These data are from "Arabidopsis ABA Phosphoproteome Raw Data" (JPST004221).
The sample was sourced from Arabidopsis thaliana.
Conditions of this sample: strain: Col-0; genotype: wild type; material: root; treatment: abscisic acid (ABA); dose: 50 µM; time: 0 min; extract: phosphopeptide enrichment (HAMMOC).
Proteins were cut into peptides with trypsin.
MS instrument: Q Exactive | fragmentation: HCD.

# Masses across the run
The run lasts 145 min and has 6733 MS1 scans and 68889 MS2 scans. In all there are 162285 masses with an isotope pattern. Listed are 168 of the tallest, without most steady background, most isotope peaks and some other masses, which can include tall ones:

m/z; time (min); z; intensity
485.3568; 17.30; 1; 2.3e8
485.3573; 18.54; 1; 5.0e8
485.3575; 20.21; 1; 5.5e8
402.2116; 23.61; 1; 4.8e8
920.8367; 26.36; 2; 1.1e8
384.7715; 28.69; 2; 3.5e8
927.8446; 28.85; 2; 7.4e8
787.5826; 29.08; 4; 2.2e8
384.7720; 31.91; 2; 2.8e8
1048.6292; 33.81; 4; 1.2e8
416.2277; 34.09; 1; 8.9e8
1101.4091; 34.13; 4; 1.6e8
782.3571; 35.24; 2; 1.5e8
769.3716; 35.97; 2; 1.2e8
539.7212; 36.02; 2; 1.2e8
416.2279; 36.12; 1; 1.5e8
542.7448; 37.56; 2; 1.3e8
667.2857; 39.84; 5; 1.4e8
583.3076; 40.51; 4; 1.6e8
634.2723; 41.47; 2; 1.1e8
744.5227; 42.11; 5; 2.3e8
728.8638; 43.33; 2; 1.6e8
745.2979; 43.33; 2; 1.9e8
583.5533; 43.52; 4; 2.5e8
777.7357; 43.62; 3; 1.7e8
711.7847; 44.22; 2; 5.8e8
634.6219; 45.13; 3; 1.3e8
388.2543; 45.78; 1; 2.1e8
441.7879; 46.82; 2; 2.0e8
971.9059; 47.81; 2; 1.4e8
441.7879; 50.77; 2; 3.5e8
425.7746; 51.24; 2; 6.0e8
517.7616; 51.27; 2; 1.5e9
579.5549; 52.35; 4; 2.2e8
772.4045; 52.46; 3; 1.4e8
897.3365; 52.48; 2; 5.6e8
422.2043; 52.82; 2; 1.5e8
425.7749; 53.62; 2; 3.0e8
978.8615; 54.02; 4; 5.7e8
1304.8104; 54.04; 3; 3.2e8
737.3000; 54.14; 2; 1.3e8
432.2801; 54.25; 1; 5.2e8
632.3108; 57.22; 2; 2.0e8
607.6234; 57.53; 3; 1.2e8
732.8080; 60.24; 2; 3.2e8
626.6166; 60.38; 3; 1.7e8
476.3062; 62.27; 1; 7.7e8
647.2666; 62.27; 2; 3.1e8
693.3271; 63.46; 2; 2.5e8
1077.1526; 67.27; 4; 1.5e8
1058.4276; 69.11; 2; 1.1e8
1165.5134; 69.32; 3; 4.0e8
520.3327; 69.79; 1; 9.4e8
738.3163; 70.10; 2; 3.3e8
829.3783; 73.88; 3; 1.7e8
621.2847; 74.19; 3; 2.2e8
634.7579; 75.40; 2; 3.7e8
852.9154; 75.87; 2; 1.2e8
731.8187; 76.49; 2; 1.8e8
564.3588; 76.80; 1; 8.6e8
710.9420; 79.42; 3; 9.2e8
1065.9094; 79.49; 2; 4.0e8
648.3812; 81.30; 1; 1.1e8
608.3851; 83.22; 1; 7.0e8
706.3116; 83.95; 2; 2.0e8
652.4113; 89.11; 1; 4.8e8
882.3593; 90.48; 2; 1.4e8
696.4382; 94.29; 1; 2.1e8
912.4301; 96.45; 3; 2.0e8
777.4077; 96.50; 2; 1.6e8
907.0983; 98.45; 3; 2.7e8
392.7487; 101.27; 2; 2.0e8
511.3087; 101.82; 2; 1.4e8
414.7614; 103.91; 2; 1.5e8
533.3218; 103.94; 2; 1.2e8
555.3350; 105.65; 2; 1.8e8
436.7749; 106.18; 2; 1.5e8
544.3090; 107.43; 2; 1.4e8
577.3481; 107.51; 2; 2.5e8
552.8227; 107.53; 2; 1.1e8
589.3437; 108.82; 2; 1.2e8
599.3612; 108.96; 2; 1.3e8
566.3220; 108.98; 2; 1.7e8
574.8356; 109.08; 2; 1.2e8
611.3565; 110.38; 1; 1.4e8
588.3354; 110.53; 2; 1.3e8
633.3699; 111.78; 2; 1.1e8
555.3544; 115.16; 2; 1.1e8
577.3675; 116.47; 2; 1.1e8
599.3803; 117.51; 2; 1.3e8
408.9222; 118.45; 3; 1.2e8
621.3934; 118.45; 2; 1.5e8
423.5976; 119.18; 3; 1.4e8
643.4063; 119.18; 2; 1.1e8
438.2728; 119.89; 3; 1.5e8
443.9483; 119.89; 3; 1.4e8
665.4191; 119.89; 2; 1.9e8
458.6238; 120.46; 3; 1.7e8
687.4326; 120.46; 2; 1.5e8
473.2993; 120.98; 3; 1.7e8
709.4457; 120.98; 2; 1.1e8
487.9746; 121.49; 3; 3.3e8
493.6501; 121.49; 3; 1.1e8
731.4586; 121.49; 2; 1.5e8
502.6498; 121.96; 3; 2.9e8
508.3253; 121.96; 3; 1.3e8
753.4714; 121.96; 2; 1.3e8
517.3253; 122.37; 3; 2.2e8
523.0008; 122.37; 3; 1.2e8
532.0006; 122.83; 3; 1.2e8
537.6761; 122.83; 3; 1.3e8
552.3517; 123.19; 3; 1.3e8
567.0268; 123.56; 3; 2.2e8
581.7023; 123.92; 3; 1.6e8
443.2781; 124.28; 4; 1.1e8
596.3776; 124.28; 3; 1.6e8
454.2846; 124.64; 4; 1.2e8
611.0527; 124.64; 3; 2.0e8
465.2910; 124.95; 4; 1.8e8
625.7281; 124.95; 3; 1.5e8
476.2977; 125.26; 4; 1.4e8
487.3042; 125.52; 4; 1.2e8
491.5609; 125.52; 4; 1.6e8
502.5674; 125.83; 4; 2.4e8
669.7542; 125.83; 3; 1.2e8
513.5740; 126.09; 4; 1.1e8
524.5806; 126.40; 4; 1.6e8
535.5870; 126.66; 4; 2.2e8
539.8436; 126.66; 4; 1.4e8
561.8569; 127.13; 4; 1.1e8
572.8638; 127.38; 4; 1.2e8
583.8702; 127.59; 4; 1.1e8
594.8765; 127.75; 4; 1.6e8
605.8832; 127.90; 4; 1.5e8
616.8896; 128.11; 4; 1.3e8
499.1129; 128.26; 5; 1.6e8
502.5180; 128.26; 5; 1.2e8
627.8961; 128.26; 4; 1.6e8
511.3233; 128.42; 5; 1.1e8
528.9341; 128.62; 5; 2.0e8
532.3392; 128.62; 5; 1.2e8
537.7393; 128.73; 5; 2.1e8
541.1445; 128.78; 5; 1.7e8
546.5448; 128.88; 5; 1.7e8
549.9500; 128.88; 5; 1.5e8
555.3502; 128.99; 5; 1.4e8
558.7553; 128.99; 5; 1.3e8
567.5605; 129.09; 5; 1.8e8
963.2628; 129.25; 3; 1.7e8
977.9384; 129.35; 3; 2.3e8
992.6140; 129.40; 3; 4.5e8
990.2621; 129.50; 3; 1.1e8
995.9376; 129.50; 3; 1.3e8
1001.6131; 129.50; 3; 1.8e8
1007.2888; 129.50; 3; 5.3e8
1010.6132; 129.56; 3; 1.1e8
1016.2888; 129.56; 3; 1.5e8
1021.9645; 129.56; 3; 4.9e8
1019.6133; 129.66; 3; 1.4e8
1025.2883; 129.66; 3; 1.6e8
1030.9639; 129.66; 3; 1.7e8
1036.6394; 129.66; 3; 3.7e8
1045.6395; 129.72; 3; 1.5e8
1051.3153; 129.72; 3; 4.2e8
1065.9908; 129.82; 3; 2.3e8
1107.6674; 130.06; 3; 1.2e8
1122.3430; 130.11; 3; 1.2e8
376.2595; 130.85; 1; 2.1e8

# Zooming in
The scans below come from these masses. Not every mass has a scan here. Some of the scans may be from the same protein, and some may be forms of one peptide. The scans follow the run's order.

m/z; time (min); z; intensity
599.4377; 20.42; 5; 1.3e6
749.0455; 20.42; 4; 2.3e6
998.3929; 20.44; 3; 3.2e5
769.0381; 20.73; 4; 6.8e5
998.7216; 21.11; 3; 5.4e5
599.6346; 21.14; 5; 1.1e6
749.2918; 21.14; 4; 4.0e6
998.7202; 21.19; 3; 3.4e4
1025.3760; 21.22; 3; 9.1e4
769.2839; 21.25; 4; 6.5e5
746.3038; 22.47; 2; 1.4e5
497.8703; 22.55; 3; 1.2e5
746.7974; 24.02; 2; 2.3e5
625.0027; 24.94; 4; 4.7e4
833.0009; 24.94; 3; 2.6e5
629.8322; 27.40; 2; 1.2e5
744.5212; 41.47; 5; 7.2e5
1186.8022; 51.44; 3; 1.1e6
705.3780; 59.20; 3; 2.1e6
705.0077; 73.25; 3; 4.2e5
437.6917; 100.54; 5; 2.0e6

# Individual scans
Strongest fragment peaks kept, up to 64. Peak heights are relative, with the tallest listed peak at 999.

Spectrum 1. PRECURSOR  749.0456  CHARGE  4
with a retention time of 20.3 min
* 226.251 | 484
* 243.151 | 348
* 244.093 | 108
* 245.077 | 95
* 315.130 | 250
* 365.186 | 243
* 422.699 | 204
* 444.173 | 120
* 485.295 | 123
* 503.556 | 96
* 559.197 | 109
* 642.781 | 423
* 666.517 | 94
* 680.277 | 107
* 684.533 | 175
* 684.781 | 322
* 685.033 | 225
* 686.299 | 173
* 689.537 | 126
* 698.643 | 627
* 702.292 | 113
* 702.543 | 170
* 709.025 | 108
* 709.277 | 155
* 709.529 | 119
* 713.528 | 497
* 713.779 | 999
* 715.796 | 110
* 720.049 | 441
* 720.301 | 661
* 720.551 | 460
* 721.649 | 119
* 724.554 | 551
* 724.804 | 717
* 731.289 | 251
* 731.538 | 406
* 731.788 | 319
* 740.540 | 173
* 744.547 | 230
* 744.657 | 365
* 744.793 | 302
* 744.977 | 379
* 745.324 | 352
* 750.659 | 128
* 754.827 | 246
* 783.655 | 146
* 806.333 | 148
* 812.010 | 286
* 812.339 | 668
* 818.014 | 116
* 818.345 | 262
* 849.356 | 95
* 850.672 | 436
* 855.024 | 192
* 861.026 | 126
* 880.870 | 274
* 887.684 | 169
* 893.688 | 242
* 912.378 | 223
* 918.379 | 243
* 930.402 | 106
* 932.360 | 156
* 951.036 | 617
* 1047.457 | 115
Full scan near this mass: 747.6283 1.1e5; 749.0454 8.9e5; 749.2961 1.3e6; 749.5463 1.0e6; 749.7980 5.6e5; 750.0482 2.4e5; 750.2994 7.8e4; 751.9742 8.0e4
Labelled peaks: 713.779 (y26++++ isotope) | 724.804 (prec-H3PO4++++ isotope) | 812.339 (y15++) | 698.643 (y19+++) | 951.036 (y26+++) | 724.554 (prec-H3PO4++++) | 713.528 (y26++++) | 850.672 (y23+++) | 642.781 (y12++) | 731.538 (y27++++ isotope) | 243.151 (y4++) | 731.788 (y27++++ 2nd isotope) | 744.793 (prec-NH3++++) | 880.870 (y16++) | 731.289 (y27++++) | 315.130 (b4) | 754.827 (y14++) | 365.186 (y6++) | 893.688 (y24+++) | 744.547 (prec-H2O++++) | 422.699 (y7++) | 686.299 (y13++) | 485.295 (y4) | 444.173 (b5) | 1047.457 (y19++) | 559.197 (b6) | 244.093 (internal AGD) | 930.402 (y17++) | 503.556 (y14+++)
Proposed sequence: AAGDEDSSS[Phospho]PHVHDHSPNGGDDEDGRPR
Conf.: 0.60
Not ruled out: AAGDEDS[Phospho]SSPHVHDHSPNGGDDEDGRPR (0.25); AAGDEDSS[Phospho]SPHVHDHSPNGGDDEDGRPR (0.15)
From: Protein PECTIC ARABINOGALACTAN SYNTHESIS-RELATED (PAGR, Q9LIN9)

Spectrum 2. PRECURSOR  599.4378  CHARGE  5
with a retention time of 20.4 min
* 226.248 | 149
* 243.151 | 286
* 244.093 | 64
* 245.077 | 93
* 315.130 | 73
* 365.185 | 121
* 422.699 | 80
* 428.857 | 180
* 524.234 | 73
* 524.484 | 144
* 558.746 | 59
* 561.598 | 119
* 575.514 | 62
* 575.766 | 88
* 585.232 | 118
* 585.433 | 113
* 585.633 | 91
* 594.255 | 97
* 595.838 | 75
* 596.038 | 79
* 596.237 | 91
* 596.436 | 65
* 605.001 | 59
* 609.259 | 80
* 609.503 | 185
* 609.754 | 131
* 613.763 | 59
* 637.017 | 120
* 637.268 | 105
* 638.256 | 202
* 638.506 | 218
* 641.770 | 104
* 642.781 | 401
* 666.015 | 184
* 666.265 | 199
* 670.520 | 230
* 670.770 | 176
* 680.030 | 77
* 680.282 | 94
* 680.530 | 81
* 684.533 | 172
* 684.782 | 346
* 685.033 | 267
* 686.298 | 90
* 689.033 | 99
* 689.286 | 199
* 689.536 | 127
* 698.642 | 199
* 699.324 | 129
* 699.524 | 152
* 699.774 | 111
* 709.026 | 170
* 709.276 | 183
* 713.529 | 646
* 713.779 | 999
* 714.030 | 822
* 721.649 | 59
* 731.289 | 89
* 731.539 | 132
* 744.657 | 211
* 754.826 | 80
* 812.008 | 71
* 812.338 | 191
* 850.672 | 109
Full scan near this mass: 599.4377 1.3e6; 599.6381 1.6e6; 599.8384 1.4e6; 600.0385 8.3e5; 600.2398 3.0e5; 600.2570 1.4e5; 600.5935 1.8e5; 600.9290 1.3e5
Labelled peaks: 642.781 (y12++) | 243.151 (y4++) | 698.642 (y19+++) | 812.338 (y15++) | 428.857 (y12+++) | 365.185 (y6++) | 585.232 (y27^5) | 585.433 (y27^5 isotope) | 850.672 (y23+++) | 594.255 (y11++) | 585.633 (y27^5 2nd isotope) | 596.237 (prec-NH3^5 isotope) | 686.298 (y13++) | 422.699 (y7++) | 754.826 (y14++) | 596.038 (prec-NH3^5) | 595.838 (prec-H2O^5) | 315.130 (b4) | 596.436 (prec-NH3^5 2nd isotope)
Proposed sequence: AAGDEDSSS[Phospho]PHVHDHSPNGGDDEDGRPR
Conf.: 0.60
Not ruled out: AAGDEDSS[Phospho]SPHVHDHSPNGGDDEDGRPR (0.15); AAGDEDS[Phospho]SSPHVHDHSPNGGDDEDGRPR (0.15)
From: Protein PECTIC ARABINOGALACTAN SYNTHESIS-RELATED (PAGR, Q9LIN9)

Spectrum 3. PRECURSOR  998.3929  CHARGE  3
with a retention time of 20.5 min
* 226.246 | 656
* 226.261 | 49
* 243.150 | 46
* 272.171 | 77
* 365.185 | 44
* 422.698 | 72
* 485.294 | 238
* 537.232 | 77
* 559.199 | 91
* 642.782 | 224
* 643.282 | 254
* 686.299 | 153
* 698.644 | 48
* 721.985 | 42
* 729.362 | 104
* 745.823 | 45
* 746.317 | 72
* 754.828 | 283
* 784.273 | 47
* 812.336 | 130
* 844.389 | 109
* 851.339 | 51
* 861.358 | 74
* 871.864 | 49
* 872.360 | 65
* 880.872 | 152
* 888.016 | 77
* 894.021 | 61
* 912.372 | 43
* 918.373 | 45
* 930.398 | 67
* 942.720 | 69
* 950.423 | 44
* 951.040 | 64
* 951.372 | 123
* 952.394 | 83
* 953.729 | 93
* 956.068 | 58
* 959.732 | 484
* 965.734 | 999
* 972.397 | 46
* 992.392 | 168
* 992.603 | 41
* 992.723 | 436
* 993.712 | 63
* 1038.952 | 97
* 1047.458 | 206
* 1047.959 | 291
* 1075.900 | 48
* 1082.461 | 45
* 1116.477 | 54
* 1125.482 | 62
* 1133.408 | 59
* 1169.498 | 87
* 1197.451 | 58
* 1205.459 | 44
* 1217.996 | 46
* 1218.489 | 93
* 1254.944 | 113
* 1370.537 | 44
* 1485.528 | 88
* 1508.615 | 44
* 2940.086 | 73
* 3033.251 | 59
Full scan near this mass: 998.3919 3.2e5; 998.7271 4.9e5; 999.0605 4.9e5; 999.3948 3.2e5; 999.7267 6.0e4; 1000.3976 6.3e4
Labelled peaks: 965.734 (prec-H3PO4+++) | 992.723 (prec-NH3+++) | 1047.959 (y19++ isotope) | 754.828 (y14++) | 643.282 (y12++ isotope) | 485.294 (y4) | 642.782 (y12++) | 1047.458 (y19++) | 992.392 (prec-H2O+++) | 686.299 (y13++) | 880.872 (y16++) | 812.336 (y15++) | 951.372 (y26+++ isotope) | 1254.944 (b24++) | 844.389 (y7) | 729.362 (y6) | 1038.952 (y19-NH3++) | 1218.489 (y22++ isotope) | 559.199 (b6) | 1485.528 (b14) | 1169.498 (y11-H2O) | 272.171 (y2) | 537.232 (y10++) | 422.698 (y7++) | 746.317 (y14-NH3++) | 930.398 (y17++) | 872.360 (y16-NH3++) | 951.040 (y26+++) | 1125.482 (y21-H3PO4++) | 871.864 (y16-H2O++) | 1217.996 (y22++) | 243.150 (y4++) | 745.823 (y14-H2O++) | 365.185 (y6++)
Proposed sequence: AAGDEDSSS[Phospho]PHVHDHSPNGGDDEDGRPR
Conf.: 0.75
Not ruled out: AAGDEDSS[Phospho]SPHVHDHSPNGGDDEDGRPR (0.20)
From: Protein PECTIC ARABINOGALACTAN SYNTHESIS-RELATED (PAGR, Q9LIN9)

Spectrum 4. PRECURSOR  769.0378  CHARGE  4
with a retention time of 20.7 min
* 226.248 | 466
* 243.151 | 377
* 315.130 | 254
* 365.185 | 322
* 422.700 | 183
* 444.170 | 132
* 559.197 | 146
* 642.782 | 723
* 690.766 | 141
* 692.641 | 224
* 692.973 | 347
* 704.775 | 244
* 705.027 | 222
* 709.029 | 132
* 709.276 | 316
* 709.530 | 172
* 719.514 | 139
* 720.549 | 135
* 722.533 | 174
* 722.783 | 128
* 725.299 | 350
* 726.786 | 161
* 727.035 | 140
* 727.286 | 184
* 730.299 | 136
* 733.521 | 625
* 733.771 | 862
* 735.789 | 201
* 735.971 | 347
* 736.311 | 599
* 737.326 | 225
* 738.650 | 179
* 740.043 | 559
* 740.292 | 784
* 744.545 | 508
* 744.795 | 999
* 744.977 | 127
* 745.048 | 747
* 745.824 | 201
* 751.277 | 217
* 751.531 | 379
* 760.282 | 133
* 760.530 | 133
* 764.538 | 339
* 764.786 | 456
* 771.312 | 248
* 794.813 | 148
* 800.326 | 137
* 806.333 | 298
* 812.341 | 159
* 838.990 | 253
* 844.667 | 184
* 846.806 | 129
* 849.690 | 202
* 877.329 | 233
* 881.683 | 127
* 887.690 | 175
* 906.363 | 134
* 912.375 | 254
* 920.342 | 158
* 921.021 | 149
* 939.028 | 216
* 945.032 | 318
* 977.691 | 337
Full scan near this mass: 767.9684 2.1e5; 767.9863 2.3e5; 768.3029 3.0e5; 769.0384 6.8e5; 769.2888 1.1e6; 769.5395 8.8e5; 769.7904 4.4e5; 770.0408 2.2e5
Labelled peaks: 744.795 (prec-H3PO4++++ isotope) | 733.771 (y26++++ isotope) | 745.048 (prec-H3PO4++++ 2nd isotope) | 642.782 (y12++) | 733.521 (y26++++) | 744.545 (prec-H3PO4++++) | 764.786 (prec-NH3++++) | 751.531 (y27++++ isotope) | 243.151 (y4++) | 725.299 (y19+++) | 764.538 (prec-H2O++++) | 977.691 (y26+++) | 365.185 (y6++) | 315.130 (b4) | 838.990 (y22+++) | 877.329 (y23+++) | 751.277 (y27++++) | 745.824 (y14-H3PO4++) | 422.700 (y7++) | 920.342 (y24+++) | 794.813 (y14++) | 559.197 (b6) | 444.170 (b5)
Proposed sequence: AAGDEDSSS[Phospho]PHVHDHS[Phospho]PNGGDDEDGRPR
Conf.: 0.40
Not ruled out: AAGDEDSS[Phospho]S[Phospho]PHVHDHSPNGGDDEDGRPR (0.10); AAGDEDS[Phospho]SSPHVHDHS[Phospho]PNGGDDEDGRPR (0.10); AAGDEDSS[Phospho]SPHVHDHS[Phospho]PNGGDDEDGRPR (0.10)
From: Protein PECTIC ARABINOGALACTAN SYNTHESIS-RELATED (PAGR, Q9LIN9), if the peptide is right

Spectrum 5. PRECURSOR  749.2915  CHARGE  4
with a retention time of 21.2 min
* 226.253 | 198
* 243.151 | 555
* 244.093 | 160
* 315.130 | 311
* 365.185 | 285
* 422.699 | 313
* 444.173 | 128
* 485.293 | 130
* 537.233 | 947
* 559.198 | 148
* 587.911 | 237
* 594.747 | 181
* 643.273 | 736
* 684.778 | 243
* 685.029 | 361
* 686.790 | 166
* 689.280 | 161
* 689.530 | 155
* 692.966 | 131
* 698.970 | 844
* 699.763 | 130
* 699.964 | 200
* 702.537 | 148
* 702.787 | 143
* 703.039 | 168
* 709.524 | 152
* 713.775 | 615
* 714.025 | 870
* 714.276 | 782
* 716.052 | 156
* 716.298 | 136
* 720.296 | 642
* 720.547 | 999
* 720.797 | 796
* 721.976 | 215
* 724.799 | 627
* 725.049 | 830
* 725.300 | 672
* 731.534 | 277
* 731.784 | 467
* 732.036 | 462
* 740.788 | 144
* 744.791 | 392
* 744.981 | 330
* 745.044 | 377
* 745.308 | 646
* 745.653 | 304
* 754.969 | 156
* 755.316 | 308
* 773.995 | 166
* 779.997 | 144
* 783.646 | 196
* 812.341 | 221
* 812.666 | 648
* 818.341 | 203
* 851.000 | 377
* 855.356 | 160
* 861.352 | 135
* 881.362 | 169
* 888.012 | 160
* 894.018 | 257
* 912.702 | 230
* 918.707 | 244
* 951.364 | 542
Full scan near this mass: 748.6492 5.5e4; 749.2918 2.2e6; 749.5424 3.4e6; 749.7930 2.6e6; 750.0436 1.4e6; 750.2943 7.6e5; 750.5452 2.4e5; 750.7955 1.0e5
Labelled peaks: 537.233 (y10++) | 714.025 (y26++++ isotope) | 698.970 (y19+++) | 725.049 (prec-H3PO4++++ isotope) | 714.276 (y26++++ 2nd isotope) | 643.273 (y12++) | 725.300 (prec-H3PO4++++ 2nd isotope) | 724.799 (prec-H3PO4++++) | 713.775 (y26++++) | 243.151 (y4++) | 951.364 (y26+++) | 731.784 (y27++++ isotope) | 732.036 (y27++++ 2nd isotope) | 744.791 (prec-H2O++++) | 745.044 (prec-NH3++++) | 851.000 (y23+++) | 422.699 (y7++) | 315.130 (b4) | 755.316 (y14++) | 365.185 (y6++) | 731.534 (y27++++) | 894.018 (y24+++) | 587.911 (y16+++) | 783.646 (y21+++) | 594.747 (y11++) | 881.362 (y16++) | 686.790 (y13++) | 244.093 (internal AGD) | 559.198 (b6) | 485.293 (y4) | 444.173 (b5)
Proposed sequence: AAGDEDSS[Phospho]SPHVHDHSPN[Deamidated]GGDDEDGRPR
Conf.: 0.90
From: Protein PECTIC ARABINOGALACTAN SYNTHESIS-RELATED (PAGR, Q9LIN9)

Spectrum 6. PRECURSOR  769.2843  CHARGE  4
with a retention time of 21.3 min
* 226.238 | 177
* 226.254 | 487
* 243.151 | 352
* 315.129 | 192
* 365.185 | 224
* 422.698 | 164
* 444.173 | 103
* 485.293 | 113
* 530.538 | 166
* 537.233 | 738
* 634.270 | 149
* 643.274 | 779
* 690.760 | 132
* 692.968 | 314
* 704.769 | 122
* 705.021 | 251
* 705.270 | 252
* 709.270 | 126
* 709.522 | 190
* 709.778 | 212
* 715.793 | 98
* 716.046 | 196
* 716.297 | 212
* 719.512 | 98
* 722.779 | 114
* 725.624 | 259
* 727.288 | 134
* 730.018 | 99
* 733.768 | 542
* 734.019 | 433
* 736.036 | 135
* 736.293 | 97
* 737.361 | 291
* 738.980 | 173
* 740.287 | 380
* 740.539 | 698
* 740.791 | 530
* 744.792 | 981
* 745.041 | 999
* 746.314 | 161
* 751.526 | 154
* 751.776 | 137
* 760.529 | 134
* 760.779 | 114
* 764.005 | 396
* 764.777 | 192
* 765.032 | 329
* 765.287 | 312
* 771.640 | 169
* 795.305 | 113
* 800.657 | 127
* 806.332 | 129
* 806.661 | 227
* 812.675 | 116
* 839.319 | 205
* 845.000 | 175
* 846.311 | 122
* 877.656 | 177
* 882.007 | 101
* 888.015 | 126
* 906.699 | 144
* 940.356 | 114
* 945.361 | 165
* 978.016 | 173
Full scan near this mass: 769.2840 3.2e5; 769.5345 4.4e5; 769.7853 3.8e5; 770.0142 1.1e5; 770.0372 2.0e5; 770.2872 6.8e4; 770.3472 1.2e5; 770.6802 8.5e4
Against scan 5, this peptide measures about 79.97 Da heavier. The peaks in common include scan 5's b4, b5, y4, y4++, y6++, y7++, y10++ and y12++. Moved by the same mass, divided by the ion's charge: scan 5's y23+++ to 877.656, y26+++ to 978.016, y26++++ to 733.768, y27++++ to 751.526.
Labelled peaks: 745.041 (prec-H3PO4++++ isotope) | 744.792 (prec-H3PO4++++) | 643.274 (y12++) | 537.233 (y10++) | 733.768 (y26++++) | 734.019 (y26++++ isotope) | 243.151 (y4++) | 765.032 (prec-NH3++++) | 765.287 (prec-NH3++++ isotope) | 365.185 (y6++) | 839.319 (y22+++) | 315.129 (b4) | 764.777 (prec-H2O++++) | 877.656 (y23+++) | 978.016 (y26+++) | 422.698 (y7++) | 746.314 (y14-H2O++) | 751.526 (y27++++) | 634.270 (y12-H2O++) | 751.776 (y27++++ isotope) | 846.311 (b16-H3PO4++) | 485.293 (y4) | 444.173 (b5) | 719.512 (y25++++)
Proposed sequence: AAGDEDS[Phospho]S[Phospho]SPHVHDHSPN[Deamidated]GGDDEDGRPR
Conf.: 0.90
From: Protein PECTIC ARABINOGALACTAN SYNTHESIS-RELATED (PAGR, Q9LIN9)

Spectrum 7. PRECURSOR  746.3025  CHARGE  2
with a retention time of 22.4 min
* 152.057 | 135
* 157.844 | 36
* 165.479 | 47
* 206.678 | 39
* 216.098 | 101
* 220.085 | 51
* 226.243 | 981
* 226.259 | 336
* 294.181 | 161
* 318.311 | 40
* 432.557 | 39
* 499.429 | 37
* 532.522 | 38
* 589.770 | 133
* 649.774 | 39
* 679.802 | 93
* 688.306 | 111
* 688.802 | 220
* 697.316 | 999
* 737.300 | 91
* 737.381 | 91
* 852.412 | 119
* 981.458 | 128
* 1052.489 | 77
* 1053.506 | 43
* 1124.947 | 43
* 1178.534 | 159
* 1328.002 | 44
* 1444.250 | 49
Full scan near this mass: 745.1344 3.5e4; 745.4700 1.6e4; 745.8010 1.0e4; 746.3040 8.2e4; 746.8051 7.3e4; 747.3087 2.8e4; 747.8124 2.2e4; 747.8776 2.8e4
Labelled peaks: 697.316 (prec-H3PO4++) | 294.181 (y2) | 1178.534 (y11-H3PO4) | 589.770 (y11-H3PO4++) | 981.458 (y8) | 852.412 (y7) | 216.098 (b2) | 737.300 (prec-H2O++) | 737.381 (y6) | 1052.489 (y9)
Proposed sequence: TNGS[Phospho]AEDGEKEFK
Conf.: 0.99
From: hypothetical protein (AT9943_LOCUS5034, A0A7G2E565)

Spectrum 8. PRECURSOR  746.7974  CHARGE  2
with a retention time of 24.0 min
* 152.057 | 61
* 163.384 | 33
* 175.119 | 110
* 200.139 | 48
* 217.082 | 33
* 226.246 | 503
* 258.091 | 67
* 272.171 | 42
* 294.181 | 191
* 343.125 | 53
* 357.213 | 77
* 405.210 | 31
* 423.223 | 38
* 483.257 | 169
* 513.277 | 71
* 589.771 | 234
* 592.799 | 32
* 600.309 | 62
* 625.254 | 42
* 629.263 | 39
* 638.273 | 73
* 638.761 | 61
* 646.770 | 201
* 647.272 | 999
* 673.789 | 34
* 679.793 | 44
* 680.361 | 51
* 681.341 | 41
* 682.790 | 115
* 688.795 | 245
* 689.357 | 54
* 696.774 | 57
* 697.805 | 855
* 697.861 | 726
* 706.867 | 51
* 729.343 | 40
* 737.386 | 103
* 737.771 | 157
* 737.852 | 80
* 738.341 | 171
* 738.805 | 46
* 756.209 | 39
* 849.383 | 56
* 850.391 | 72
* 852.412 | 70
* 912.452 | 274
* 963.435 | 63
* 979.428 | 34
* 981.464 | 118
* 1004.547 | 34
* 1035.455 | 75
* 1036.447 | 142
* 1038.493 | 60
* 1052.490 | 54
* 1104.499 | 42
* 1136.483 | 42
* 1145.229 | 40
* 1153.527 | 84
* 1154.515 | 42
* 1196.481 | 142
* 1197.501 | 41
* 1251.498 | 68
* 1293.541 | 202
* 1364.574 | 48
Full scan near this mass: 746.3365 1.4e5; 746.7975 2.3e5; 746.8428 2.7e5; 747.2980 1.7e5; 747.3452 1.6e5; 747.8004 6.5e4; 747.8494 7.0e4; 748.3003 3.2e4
Against scan 7, the neutral mass is about 0.99 Da heavier. Recurring here: that scan's y2, y6, y7 and y9.
Labelled peaks: 697.805 (prec-H3PO4++) | 589.771 (y11-H2O++) | 294.181 (y2) | 737.386 (y6) | 1035.455 (y9-NH3) | 852.412 (y7) | 963.435 (y8-H2O) | 1052.490 (y9) | 343.125 (b4-H3PO4) | 680.361 (y5) | 756.209 (b7) | 423.223 (y3) | 405.210 (y3-H2O)
Proposed sequence: T[Phospho]N[Deamidated]GSAEDGEKEFK
Conf.: 0.80
From: hypothetical protein (AT9943_LOCUS5034, A0A7G2E565), if the peptide is right

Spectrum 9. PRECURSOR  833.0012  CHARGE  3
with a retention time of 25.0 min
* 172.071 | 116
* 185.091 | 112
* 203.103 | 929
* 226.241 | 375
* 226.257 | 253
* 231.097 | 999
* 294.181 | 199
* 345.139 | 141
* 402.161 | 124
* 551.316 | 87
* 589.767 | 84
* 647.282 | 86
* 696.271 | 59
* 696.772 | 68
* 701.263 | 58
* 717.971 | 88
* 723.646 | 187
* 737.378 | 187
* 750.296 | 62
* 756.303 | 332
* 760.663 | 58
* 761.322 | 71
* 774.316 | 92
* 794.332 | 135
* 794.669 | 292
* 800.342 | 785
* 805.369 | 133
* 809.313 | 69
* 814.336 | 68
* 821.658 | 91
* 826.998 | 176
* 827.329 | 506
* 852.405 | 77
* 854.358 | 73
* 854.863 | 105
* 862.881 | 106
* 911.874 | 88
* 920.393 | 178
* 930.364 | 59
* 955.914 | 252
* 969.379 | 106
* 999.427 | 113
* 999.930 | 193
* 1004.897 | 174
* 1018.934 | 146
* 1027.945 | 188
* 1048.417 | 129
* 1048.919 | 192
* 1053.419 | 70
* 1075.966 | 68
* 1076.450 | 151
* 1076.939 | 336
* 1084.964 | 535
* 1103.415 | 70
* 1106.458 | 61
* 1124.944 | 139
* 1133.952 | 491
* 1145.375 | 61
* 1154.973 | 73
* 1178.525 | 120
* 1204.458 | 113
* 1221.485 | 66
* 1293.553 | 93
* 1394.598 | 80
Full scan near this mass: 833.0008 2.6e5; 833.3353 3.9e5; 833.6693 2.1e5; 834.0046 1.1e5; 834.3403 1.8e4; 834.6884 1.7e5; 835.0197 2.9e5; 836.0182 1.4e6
Compared with scan 7, this peptide measures about 1005.39 Da heavier. Recurring here: scan 7's y2, y6 and y7. Moved by the same mass: scan 7's b2 to 1221.485 (b12 here).
Labelled peaks: 231.097 (b2) | 203.103 (a2) | 800.342 (prec-H3PO4+++) | 1084.964 (y21-H3PO4++) | 827.329 (prec-NH3+++) | 1133.952 (y21++) | 1076.939 (y20++) | 756.303 (y21+++) | 955.914 (y18-H3PO4++) | 294.181 (y2) | 999.930 (y19-H3PO4++ isotope) | 1048.919 (y19++ isotope) | 1027.945 (y20-H3PO4++) | 737.378 (y6) | 920.393 (y17-H3PO4++) | 826.998 (prec-H2O+++) | 1004.897 (y18++) | 345.139 (b3) | 1124.944 (y21-H2O++) | 805.369 (y15-H3PO4++) | 1048.417 (y19++) | 402.161 (b4) | 1178.525 (y11-H3PO4) | 172.071 (internal NG) | 999.427 (y19-H3PO4++) | 1204.458 (b12-NH3) | 969.379 (y17++) | 862.881 (y16-H3PO4++) | 854.863 (y15++ isotope) | 1293.553 (y12-H3PO4) | 774.316 (b16-H3PO4++) | 911.874 (y16++) | 551.316 (y4) | 647.282 (y12-H3PO4++) | 589.767 (y11-H3PO4++) | 1394.598 (y13-H3PO4) | 852.405 (y7) | 854.358 (y15++) | 1053.419 (b21-H3PO4++) | 696.772 (y12++ isotope) | 1221.485 (b12) | 1106.458 (b11) | 696.271 (y12++)
Proposed sequence: TENGSADDSKTN[Deamidated]GS[Phospho]AEDGEKEFK
Conf.: 0.90
From: hypothetical protein (AT9943_LOCUS5034, A0A7G2E565)

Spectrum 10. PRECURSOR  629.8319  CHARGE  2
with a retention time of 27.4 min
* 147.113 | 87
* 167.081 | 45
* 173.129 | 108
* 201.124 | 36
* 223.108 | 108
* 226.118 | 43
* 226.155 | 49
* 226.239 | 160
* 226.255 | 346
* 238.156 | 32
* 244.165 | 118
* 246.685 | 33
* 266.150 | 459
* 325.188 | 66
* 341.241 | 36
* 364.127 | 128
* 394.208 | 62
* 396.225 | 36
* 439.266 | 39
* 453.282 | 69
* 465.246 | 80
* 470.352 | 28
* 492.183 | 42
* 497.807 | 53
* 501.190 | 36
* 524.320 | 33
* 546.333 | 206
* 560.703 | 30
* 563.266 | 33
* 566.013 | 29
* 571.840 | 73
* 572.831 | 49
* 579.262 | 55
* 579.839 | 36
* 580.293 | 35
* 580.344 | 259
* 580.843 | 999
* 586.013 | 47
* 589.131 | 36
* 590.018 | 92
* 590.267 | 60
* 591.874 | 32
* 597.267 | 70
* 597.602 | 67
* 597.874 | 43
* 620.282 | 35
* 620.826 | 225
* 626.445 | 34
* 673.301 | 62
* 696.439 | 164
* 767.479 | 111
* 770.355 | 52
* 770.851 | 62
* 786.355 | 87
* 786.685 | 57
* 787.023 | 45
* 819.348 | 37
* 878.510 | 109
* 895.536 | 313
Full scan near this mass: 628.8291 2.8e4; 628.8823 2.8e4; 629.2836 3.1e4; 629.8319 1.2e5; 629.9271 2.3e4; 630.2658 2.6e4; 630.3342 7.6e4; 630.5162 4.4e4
Labelled peaks: 580.843 (prec-H3PO4++) | 266.150 (b3-H3PO4) | 895.536 (y8) | 620.826 (prec-H2O++) | 546.333 (y10++) | 696.439 (y6) | 364.127 (b3) | 244.165 (y2) | 767.479 (y7) | 878.510 (y8-NH3) | 147.113 (y1) | 465.246 (b5-H3PO4) | 453.282 (internal PVQK) | 325.188 (internal PVQ) | 394.208 (b4-H3PO4) | 497.807 (y9++) | 226.155 (y2-H2O) | 167.081 (b2-H3PO4) | 492.183 (b4) | 396.225 (internal PVQA)
Proposed sequence: S[Phospho]PVQAPVQKPK
Conf.: 0.99
From: hypothetical protein (AT9943_LOCUS5034, A0A7G2E565)

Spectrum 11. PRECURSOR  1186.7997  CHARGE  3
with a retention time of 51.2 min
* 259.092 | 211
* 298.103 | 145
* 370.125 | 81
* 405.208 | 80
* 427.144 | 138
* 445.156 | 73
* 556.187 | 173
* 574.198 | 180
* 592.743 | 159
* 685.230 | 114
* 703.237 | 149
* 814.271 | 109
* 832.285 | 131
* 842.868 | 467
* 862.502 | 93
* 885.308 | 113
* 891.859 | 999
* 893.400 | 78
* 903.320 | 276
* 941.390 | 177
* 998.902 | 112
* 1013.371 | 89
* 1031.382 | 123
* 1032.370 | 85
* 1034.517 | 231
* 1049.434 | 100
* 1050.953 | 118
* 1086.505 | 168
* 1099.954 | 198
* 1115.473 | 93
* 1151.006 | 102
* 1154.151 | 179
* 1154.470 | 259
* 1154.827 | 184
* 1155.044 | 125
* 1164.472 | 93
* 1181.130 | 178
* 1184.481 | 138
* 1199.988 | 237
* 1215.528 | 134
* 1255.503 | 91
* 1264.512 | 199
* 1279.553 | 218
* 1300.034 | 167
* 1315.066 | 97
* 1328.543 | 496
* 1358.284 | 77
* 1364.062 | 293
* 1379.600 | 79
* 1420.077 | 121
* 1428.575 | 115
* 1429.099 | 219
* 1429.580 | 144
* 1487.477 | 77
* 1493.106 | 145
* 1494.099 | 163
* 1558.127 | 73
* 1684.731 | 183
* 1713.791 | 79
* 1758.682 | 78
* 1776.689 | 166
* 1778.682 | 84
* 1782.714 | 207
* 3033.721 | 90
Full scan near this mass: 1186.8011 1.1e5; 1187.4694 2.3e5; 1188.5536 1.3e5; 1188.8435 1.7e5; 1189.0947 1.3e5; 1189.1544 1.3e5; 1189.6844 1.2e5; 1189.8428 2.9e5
Labelled peaks: 891.859 (y14++) | 1328.543 (y23++) | 842.868 (y14-H3PO4++) | 1364.062 (y24++) | 903.320 (b8) | 1199.988 (y20++) | 1279.553 (y23-H3PO4++) | 259.092 (internal EE) | 1782.714 (y14) | 1264.512 (y21++) | 1099.954 (y18++) | 1684.731 (y14-H3PO4) | 574.198 (b5) | 1154.151 (prec-H3PO4+++) | 1181.130 (prec-NH3+++) | 941.390 (y15++) | 556.187 (b5-H2O) | 1086.505 (y9-H3PO4) | 1300.034 (y22++) | 1776.689 (b17) | 592.743 (y9++) | 703.237 (b6) | 298.103 (b3-H2O) | 1493.106 (y26++) | 427.144 (b4-H2O) | 1184.481 (y9) | 832.285 (b7) | 1031.382 (b10) | 1420.077 (y25-NH3++) | 1050.953 (y18-H3PO4++) | 1428.575 (y25++) | 685.230 (b6-H2O) | 885.308 (b8-H2O) | 998.902 (y16++) | 814.271 (b7-H2O) | 1151.006 (y20-H3PO4++) | 1049.434 (y17++) | 1315.066 (y24-H3PO4++) | 1164.472 (y19++) | 1115.473 (y19-H3PO4++) | 1255.503 (y21-H2O++) | 1013.371 (b10-H2O) | 405.208 (y3) | 1379.600 (y25-H3PO4++) | 1758.682 (b17-H2O) | 445.156 (b4)
Proposed sequence: EGEEEEEAGAEAETTDVPENEEPEKS[Phospho]EETER
Conf.: 0.95
From: Homeodomain-like superfamily protein (At4g39160, F4JVA4)

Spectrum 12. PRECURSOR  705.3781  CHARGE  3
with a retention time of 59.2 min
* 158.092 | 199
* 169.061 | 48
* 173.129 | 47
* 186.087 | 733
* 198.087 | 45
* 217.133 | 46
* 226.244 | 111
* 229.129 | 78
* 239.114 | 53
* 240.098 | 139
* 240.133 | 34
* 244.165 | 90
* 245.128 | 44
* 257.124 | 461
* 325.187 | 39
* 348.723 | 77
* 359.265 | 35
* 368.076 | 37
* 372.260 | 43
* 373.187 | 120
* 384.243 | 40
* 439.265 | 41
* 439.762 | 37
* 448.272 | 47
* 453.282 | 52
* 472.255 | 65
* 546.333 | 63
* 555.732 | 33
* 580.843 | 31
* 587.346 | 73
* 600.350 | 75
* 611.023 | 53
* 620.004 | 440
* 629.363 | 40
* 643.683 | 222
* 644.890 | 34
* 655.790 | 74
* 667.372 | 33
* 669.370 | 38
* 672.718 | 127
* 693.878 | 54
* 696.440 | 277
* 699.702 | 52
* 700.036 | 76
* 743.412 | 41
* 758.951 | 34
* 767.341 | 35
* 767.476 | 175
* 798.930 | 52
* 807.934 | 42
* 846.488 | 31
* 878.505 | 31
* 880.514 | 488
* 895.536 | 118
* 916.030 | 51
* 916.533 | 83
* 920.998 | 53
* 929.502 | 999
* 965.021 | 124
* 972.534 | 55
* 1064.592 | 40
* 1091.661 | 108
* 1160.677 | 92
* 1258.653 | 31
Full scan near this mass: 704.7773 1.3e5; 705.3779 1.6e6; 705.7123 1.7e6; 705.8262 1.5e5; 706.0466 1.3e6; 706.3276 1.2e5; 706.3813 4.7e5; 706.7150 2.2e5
Relative to scan 10, this peptide measures about 855.46 Da heavier. Recurring here: scan 10's y2, y6, y7, y8 and y10++.
Labelled peaks: 929.502 (y16++) | 186.087 (b2) | 880.514 (y16-H3PO4++) | 257.124 (b3) | 620.004 (y16+++) | 696.440 (y6) | 643.683 (y17+++) | 158.092 (a2) | 767.476 (y7) | 240.098 (b3-NH3) | 672.718 (prec-H3PO4+++) | 965.021 (y17++) | 373.187 (internal PFQ) | 895.536 (y8) | 1091.661 (y10) | 1160.677 (y11-H3PO4) | 244.165 (y2) | 916.533 (y17-H3PO4++ isotope) | 229.129 (a3) | 348.723 (y6++) | 700.036 (prec-NH3+++ isotope) | 600.350 (internal PFQVK) | 472.255 (internal PFQV) | 546.333 (y10++) | 693.878 (y12++) | 239.114 (b3-H2O) | 920.998 (y16-NH3++) | 699.702 (prec-NH3+++) | 453.282 (internal PVQK) | 798.930 (y14-NH3++) | 916.030 (y17-H3PO4++) | 169.061 (b2-NH3) | 448.272 (y8++) | 217.133 (internal PF-CO) | 245.128 (internal PF) | 372.260 (y3) | 743.412 (y13++) | 384.243 (y7++) | 325.187 (internal PVQ) | 439.762 (y8-NH3++) | 644.890 (y12-H3PO4++) | 240.133 (internal AAP) | 580.843 (y11-H3PO4++) | 878.505 (y8-NH3) | 1258.653 (y11)
Proposed sequence: NAAPFQVKS[Phospho]PVQAPVQKPK
Conf.: 0.99
From: hypothetical protein (AT9943_LOCUS5034, A0A7G2E565)

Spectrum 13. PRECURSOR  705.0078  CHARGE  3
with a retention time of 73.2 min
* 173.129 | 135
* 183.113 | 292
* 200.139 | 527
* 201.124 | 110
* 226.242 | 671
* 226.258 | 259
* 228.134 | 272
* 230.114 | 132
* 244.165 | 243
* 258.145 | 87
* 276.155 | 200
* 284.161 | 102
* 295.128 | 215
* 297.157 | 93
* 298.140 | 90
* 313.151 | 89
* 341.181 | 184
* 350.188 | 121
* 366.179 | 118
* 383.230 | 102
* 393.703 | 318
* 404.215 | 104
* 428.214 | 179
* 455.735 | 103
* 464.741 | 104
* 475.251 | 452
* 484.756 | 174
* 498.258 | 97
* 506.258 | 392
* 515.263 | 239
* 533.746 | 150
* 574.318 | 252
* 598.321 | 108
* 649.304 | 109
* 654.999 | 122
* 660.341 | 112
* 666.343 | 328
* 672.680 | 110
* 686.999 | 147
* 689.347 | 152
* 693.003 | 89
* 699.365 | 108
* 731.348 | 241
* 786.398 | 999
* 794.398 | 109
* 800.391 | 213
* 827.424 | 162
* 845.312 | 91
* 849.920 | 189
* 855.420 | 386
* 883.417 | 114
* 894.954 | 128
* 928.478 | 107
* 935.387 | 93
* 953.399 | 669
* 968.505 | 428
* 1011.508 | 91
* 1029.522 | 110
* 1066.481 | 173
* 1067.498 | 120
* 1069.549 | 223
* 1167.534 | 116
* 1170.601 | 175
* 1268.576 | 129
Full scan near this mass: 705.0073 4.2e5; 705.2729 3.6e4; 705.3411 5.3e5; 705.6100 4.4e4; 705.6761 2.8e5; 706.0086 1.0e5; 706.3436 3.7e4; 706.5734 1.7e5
Labelled peaks: 786.398 (y7) | 953.399 (y8) | 200.139 (a2) | 475.251 (y4) | 968.505 (y9-H3PO4) | 855.420 (y8-H3PO4) | 393.703 (y7++) | 183.113 (internal SL-H2O) | 228.134 (b2) | 574.318 (y5) | 1069.549 (y10-H3PO4) | 276.155 (y2) | 428.214 (y8-H3PO4++) | 1170.601 (y11-H3PO4) | 484.756 (y9-H3PO4++) | 1066.481 (y9) | 827.424 (b8-H2O) | 689.347 (y6) | 533.746 (y9++) | 173.129 (internal SL-CO) | 230.114 (internal TQ) | 1268.576 (y11) | 1167.534 (y10) | 1029.522 (b10-H2O) | 201.124 (internal SL) | 794.398 (y15-H3PO4++) | 598.321 (b6-H2O) | 699.365 (b7-H2O) | 928.478 (b9-H2O) | 404.215 (y3) | 498.258 (b5-NH3) | 935.387 (y8-H2O) | 297.157 (b3-H2O) | 298.140 (b3-NH3) | 258.145 (y2-H2O)
Proposed sequence: QVSLSTTQTTLS[Phospho]PDVAQEK
Conf.: 0.99
From: Homeodomain-like superfamily protein (At4g39160, F4JVA4)

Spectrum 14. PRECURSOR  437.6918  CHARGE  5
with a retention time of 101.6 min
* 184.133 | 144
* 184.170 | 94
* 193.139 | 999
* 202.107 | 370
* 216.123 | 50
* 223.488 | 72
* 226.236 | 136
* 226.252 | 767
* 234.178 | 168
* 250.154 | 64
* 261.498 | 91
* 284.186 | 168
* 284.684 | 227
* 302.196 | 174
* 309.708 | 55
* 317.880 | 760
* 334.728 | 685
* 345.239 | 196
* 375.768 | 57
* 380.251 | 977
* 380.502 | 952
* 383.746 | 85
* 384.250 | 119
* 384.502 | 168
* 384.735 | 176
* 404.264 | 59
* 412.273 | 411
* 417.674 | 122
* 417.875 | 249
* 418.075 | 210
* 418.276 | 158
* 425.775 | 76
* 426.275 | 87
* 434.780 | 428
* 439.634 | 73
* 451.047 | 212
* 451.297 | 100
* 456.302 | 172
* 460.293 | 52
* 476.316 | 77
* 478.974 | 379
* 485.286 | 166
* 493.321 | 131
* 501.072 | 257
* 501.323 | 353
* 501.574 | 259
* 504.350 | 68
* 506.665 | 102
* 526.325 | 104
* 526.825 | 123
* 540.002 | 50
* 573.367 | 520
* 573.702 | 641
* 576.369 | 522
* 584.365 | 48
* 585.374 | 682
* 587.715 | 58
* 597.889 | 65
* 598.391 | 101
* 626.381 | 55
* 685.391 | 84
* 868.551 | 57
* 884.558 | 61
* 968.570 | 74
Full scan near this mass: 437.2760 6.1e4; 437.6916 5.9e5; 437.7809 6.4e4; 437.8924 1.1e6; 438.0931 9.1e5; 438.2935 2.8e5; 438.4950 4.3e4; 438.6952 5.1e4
Labelled peaks: nothing assigned
Proposed sequence: none found

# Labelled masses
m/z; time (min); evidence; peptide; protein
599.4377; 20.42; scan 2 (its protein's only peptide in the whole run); AAGDEDSSS[Phospho]PHVHDHSPNGGDDEDGRPR (site uncertain); PAGR (rests on one peptide)
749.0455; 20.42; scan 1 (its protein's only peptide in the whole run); AAGDEDSSS[Phospho]PHVHDHSPNGGDDEDGRPR (site uncertain); PAGR (rests on one peptide)
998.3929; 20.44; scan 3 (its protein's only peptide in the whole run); AAGDEDSSS[Phospho]PHVHDHSPNGGDDEDGRPR (site uncertain); PAGR (rests on one peptide)
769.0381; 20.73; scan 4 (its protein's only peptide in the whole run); AAGDEDSSS[Phospho]PHVHDHS[Phospho]PNGGDDEDGRPR (only a guess); PAGR, if the peptide is right (rests on one peptide)
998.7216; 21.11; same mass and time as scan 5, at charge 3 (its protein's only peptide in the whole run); AAGDEDSS[Phospho]SPHVHDHSPN[Deamidated]GGDDEDGRPR; PAGR (rests on one peptide)
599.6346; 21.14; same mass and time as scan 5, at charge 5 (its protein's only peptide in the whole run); AAGDEDSS[Phospho]SPHVHDHSPN[Deamidated]GGDDEDGRPR; PAGR (rests on one peptide)
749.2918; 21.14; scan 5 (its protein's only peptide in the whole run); AAGDEDSS[Phospho]SPHVHDHSPN[Deamidated]GGDDEDGRPR; PAGR (rests on one peptide)
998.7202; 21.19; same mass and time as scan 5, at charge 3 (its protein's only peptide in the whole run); AAGDEDSS[Phospho]SPHVHDHSPN[Deamidated]GGDDEDGRPR; PAGR (rests on one peptide)
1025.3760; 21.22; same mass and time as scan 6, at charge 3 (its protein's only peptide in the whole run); AAGDEDS[Phospho]S[Phospho]SPHVHDHSPN[Deamidated]GGDDEDGRPR; PAGR (rests on one peptide)
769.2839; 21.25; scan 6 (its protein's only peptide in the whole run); AAGDEDS[Phospho]S[Phospho]SPHVHDHSPN[Deamidated]GGDDEDGRPR; PAGR (rests on one peptide)
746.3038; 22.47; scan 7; TNGS[Phospho]AEDGEKEFK; hypothetical protein (A0A7G2E565)
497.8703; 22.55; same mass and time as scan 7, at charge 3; TNGS[Phospho]AEDGEKEFK; hypothetical protein (A0A7G2E565)
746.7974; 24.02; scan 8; T[Phospho]N[Deamidated]GSAEDGEKEFK (uncertain); hypothetical protein (A0A7G2E565), if the peptide is right
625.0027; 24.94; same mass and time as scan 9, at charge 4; TENGSADDSKTN[Deamidated]GS[Phospho]AEDGEKEFK; hypothetical protein (A0A7G2E565)
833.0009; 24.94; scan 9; TENGSADDSKTN[Deamidated]GS[Phospho]AEDGEKEFK; hypothetical protein (A0A7G2E565)
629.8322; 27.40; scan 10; S[Phospho]PVQAPVQKPK; hypothetical protein (A0A7G2E565)
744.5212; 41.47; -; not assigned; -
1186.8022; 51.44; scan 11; EGEEEEEAGAEAETTDVPENEEPEKS[Phospho]EETER; Homeodomain-like superfamily protein (F4JVA4)
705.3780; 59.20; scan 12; NAAPFQVKS[Phospho]PVQAPVQKPK; hypothetical protein (A0A7G2E565)
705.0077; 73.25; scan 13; QVSLSTTQTTLS[Phospho]PDVAQEK; Homeodomain-like superfamily protein (F4JVA4)
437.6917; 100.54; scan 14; not assigned; -

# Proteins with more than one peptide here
- Scans 7, 9, 10 and 12: 4 peptides of hypothetical protein (AT9943_LOCUS5034, A0A7G2E565). These scans cover residues 204-222 and 366-388 of its 439 residues. Scan 8 may belong here too.
- Scans 11 and 13: 2 peptides of Homeodomain-like superfamily protein (At4g39160, F4JVA4). These scans cover residues 35-53 and 528-558 of its 624 residues.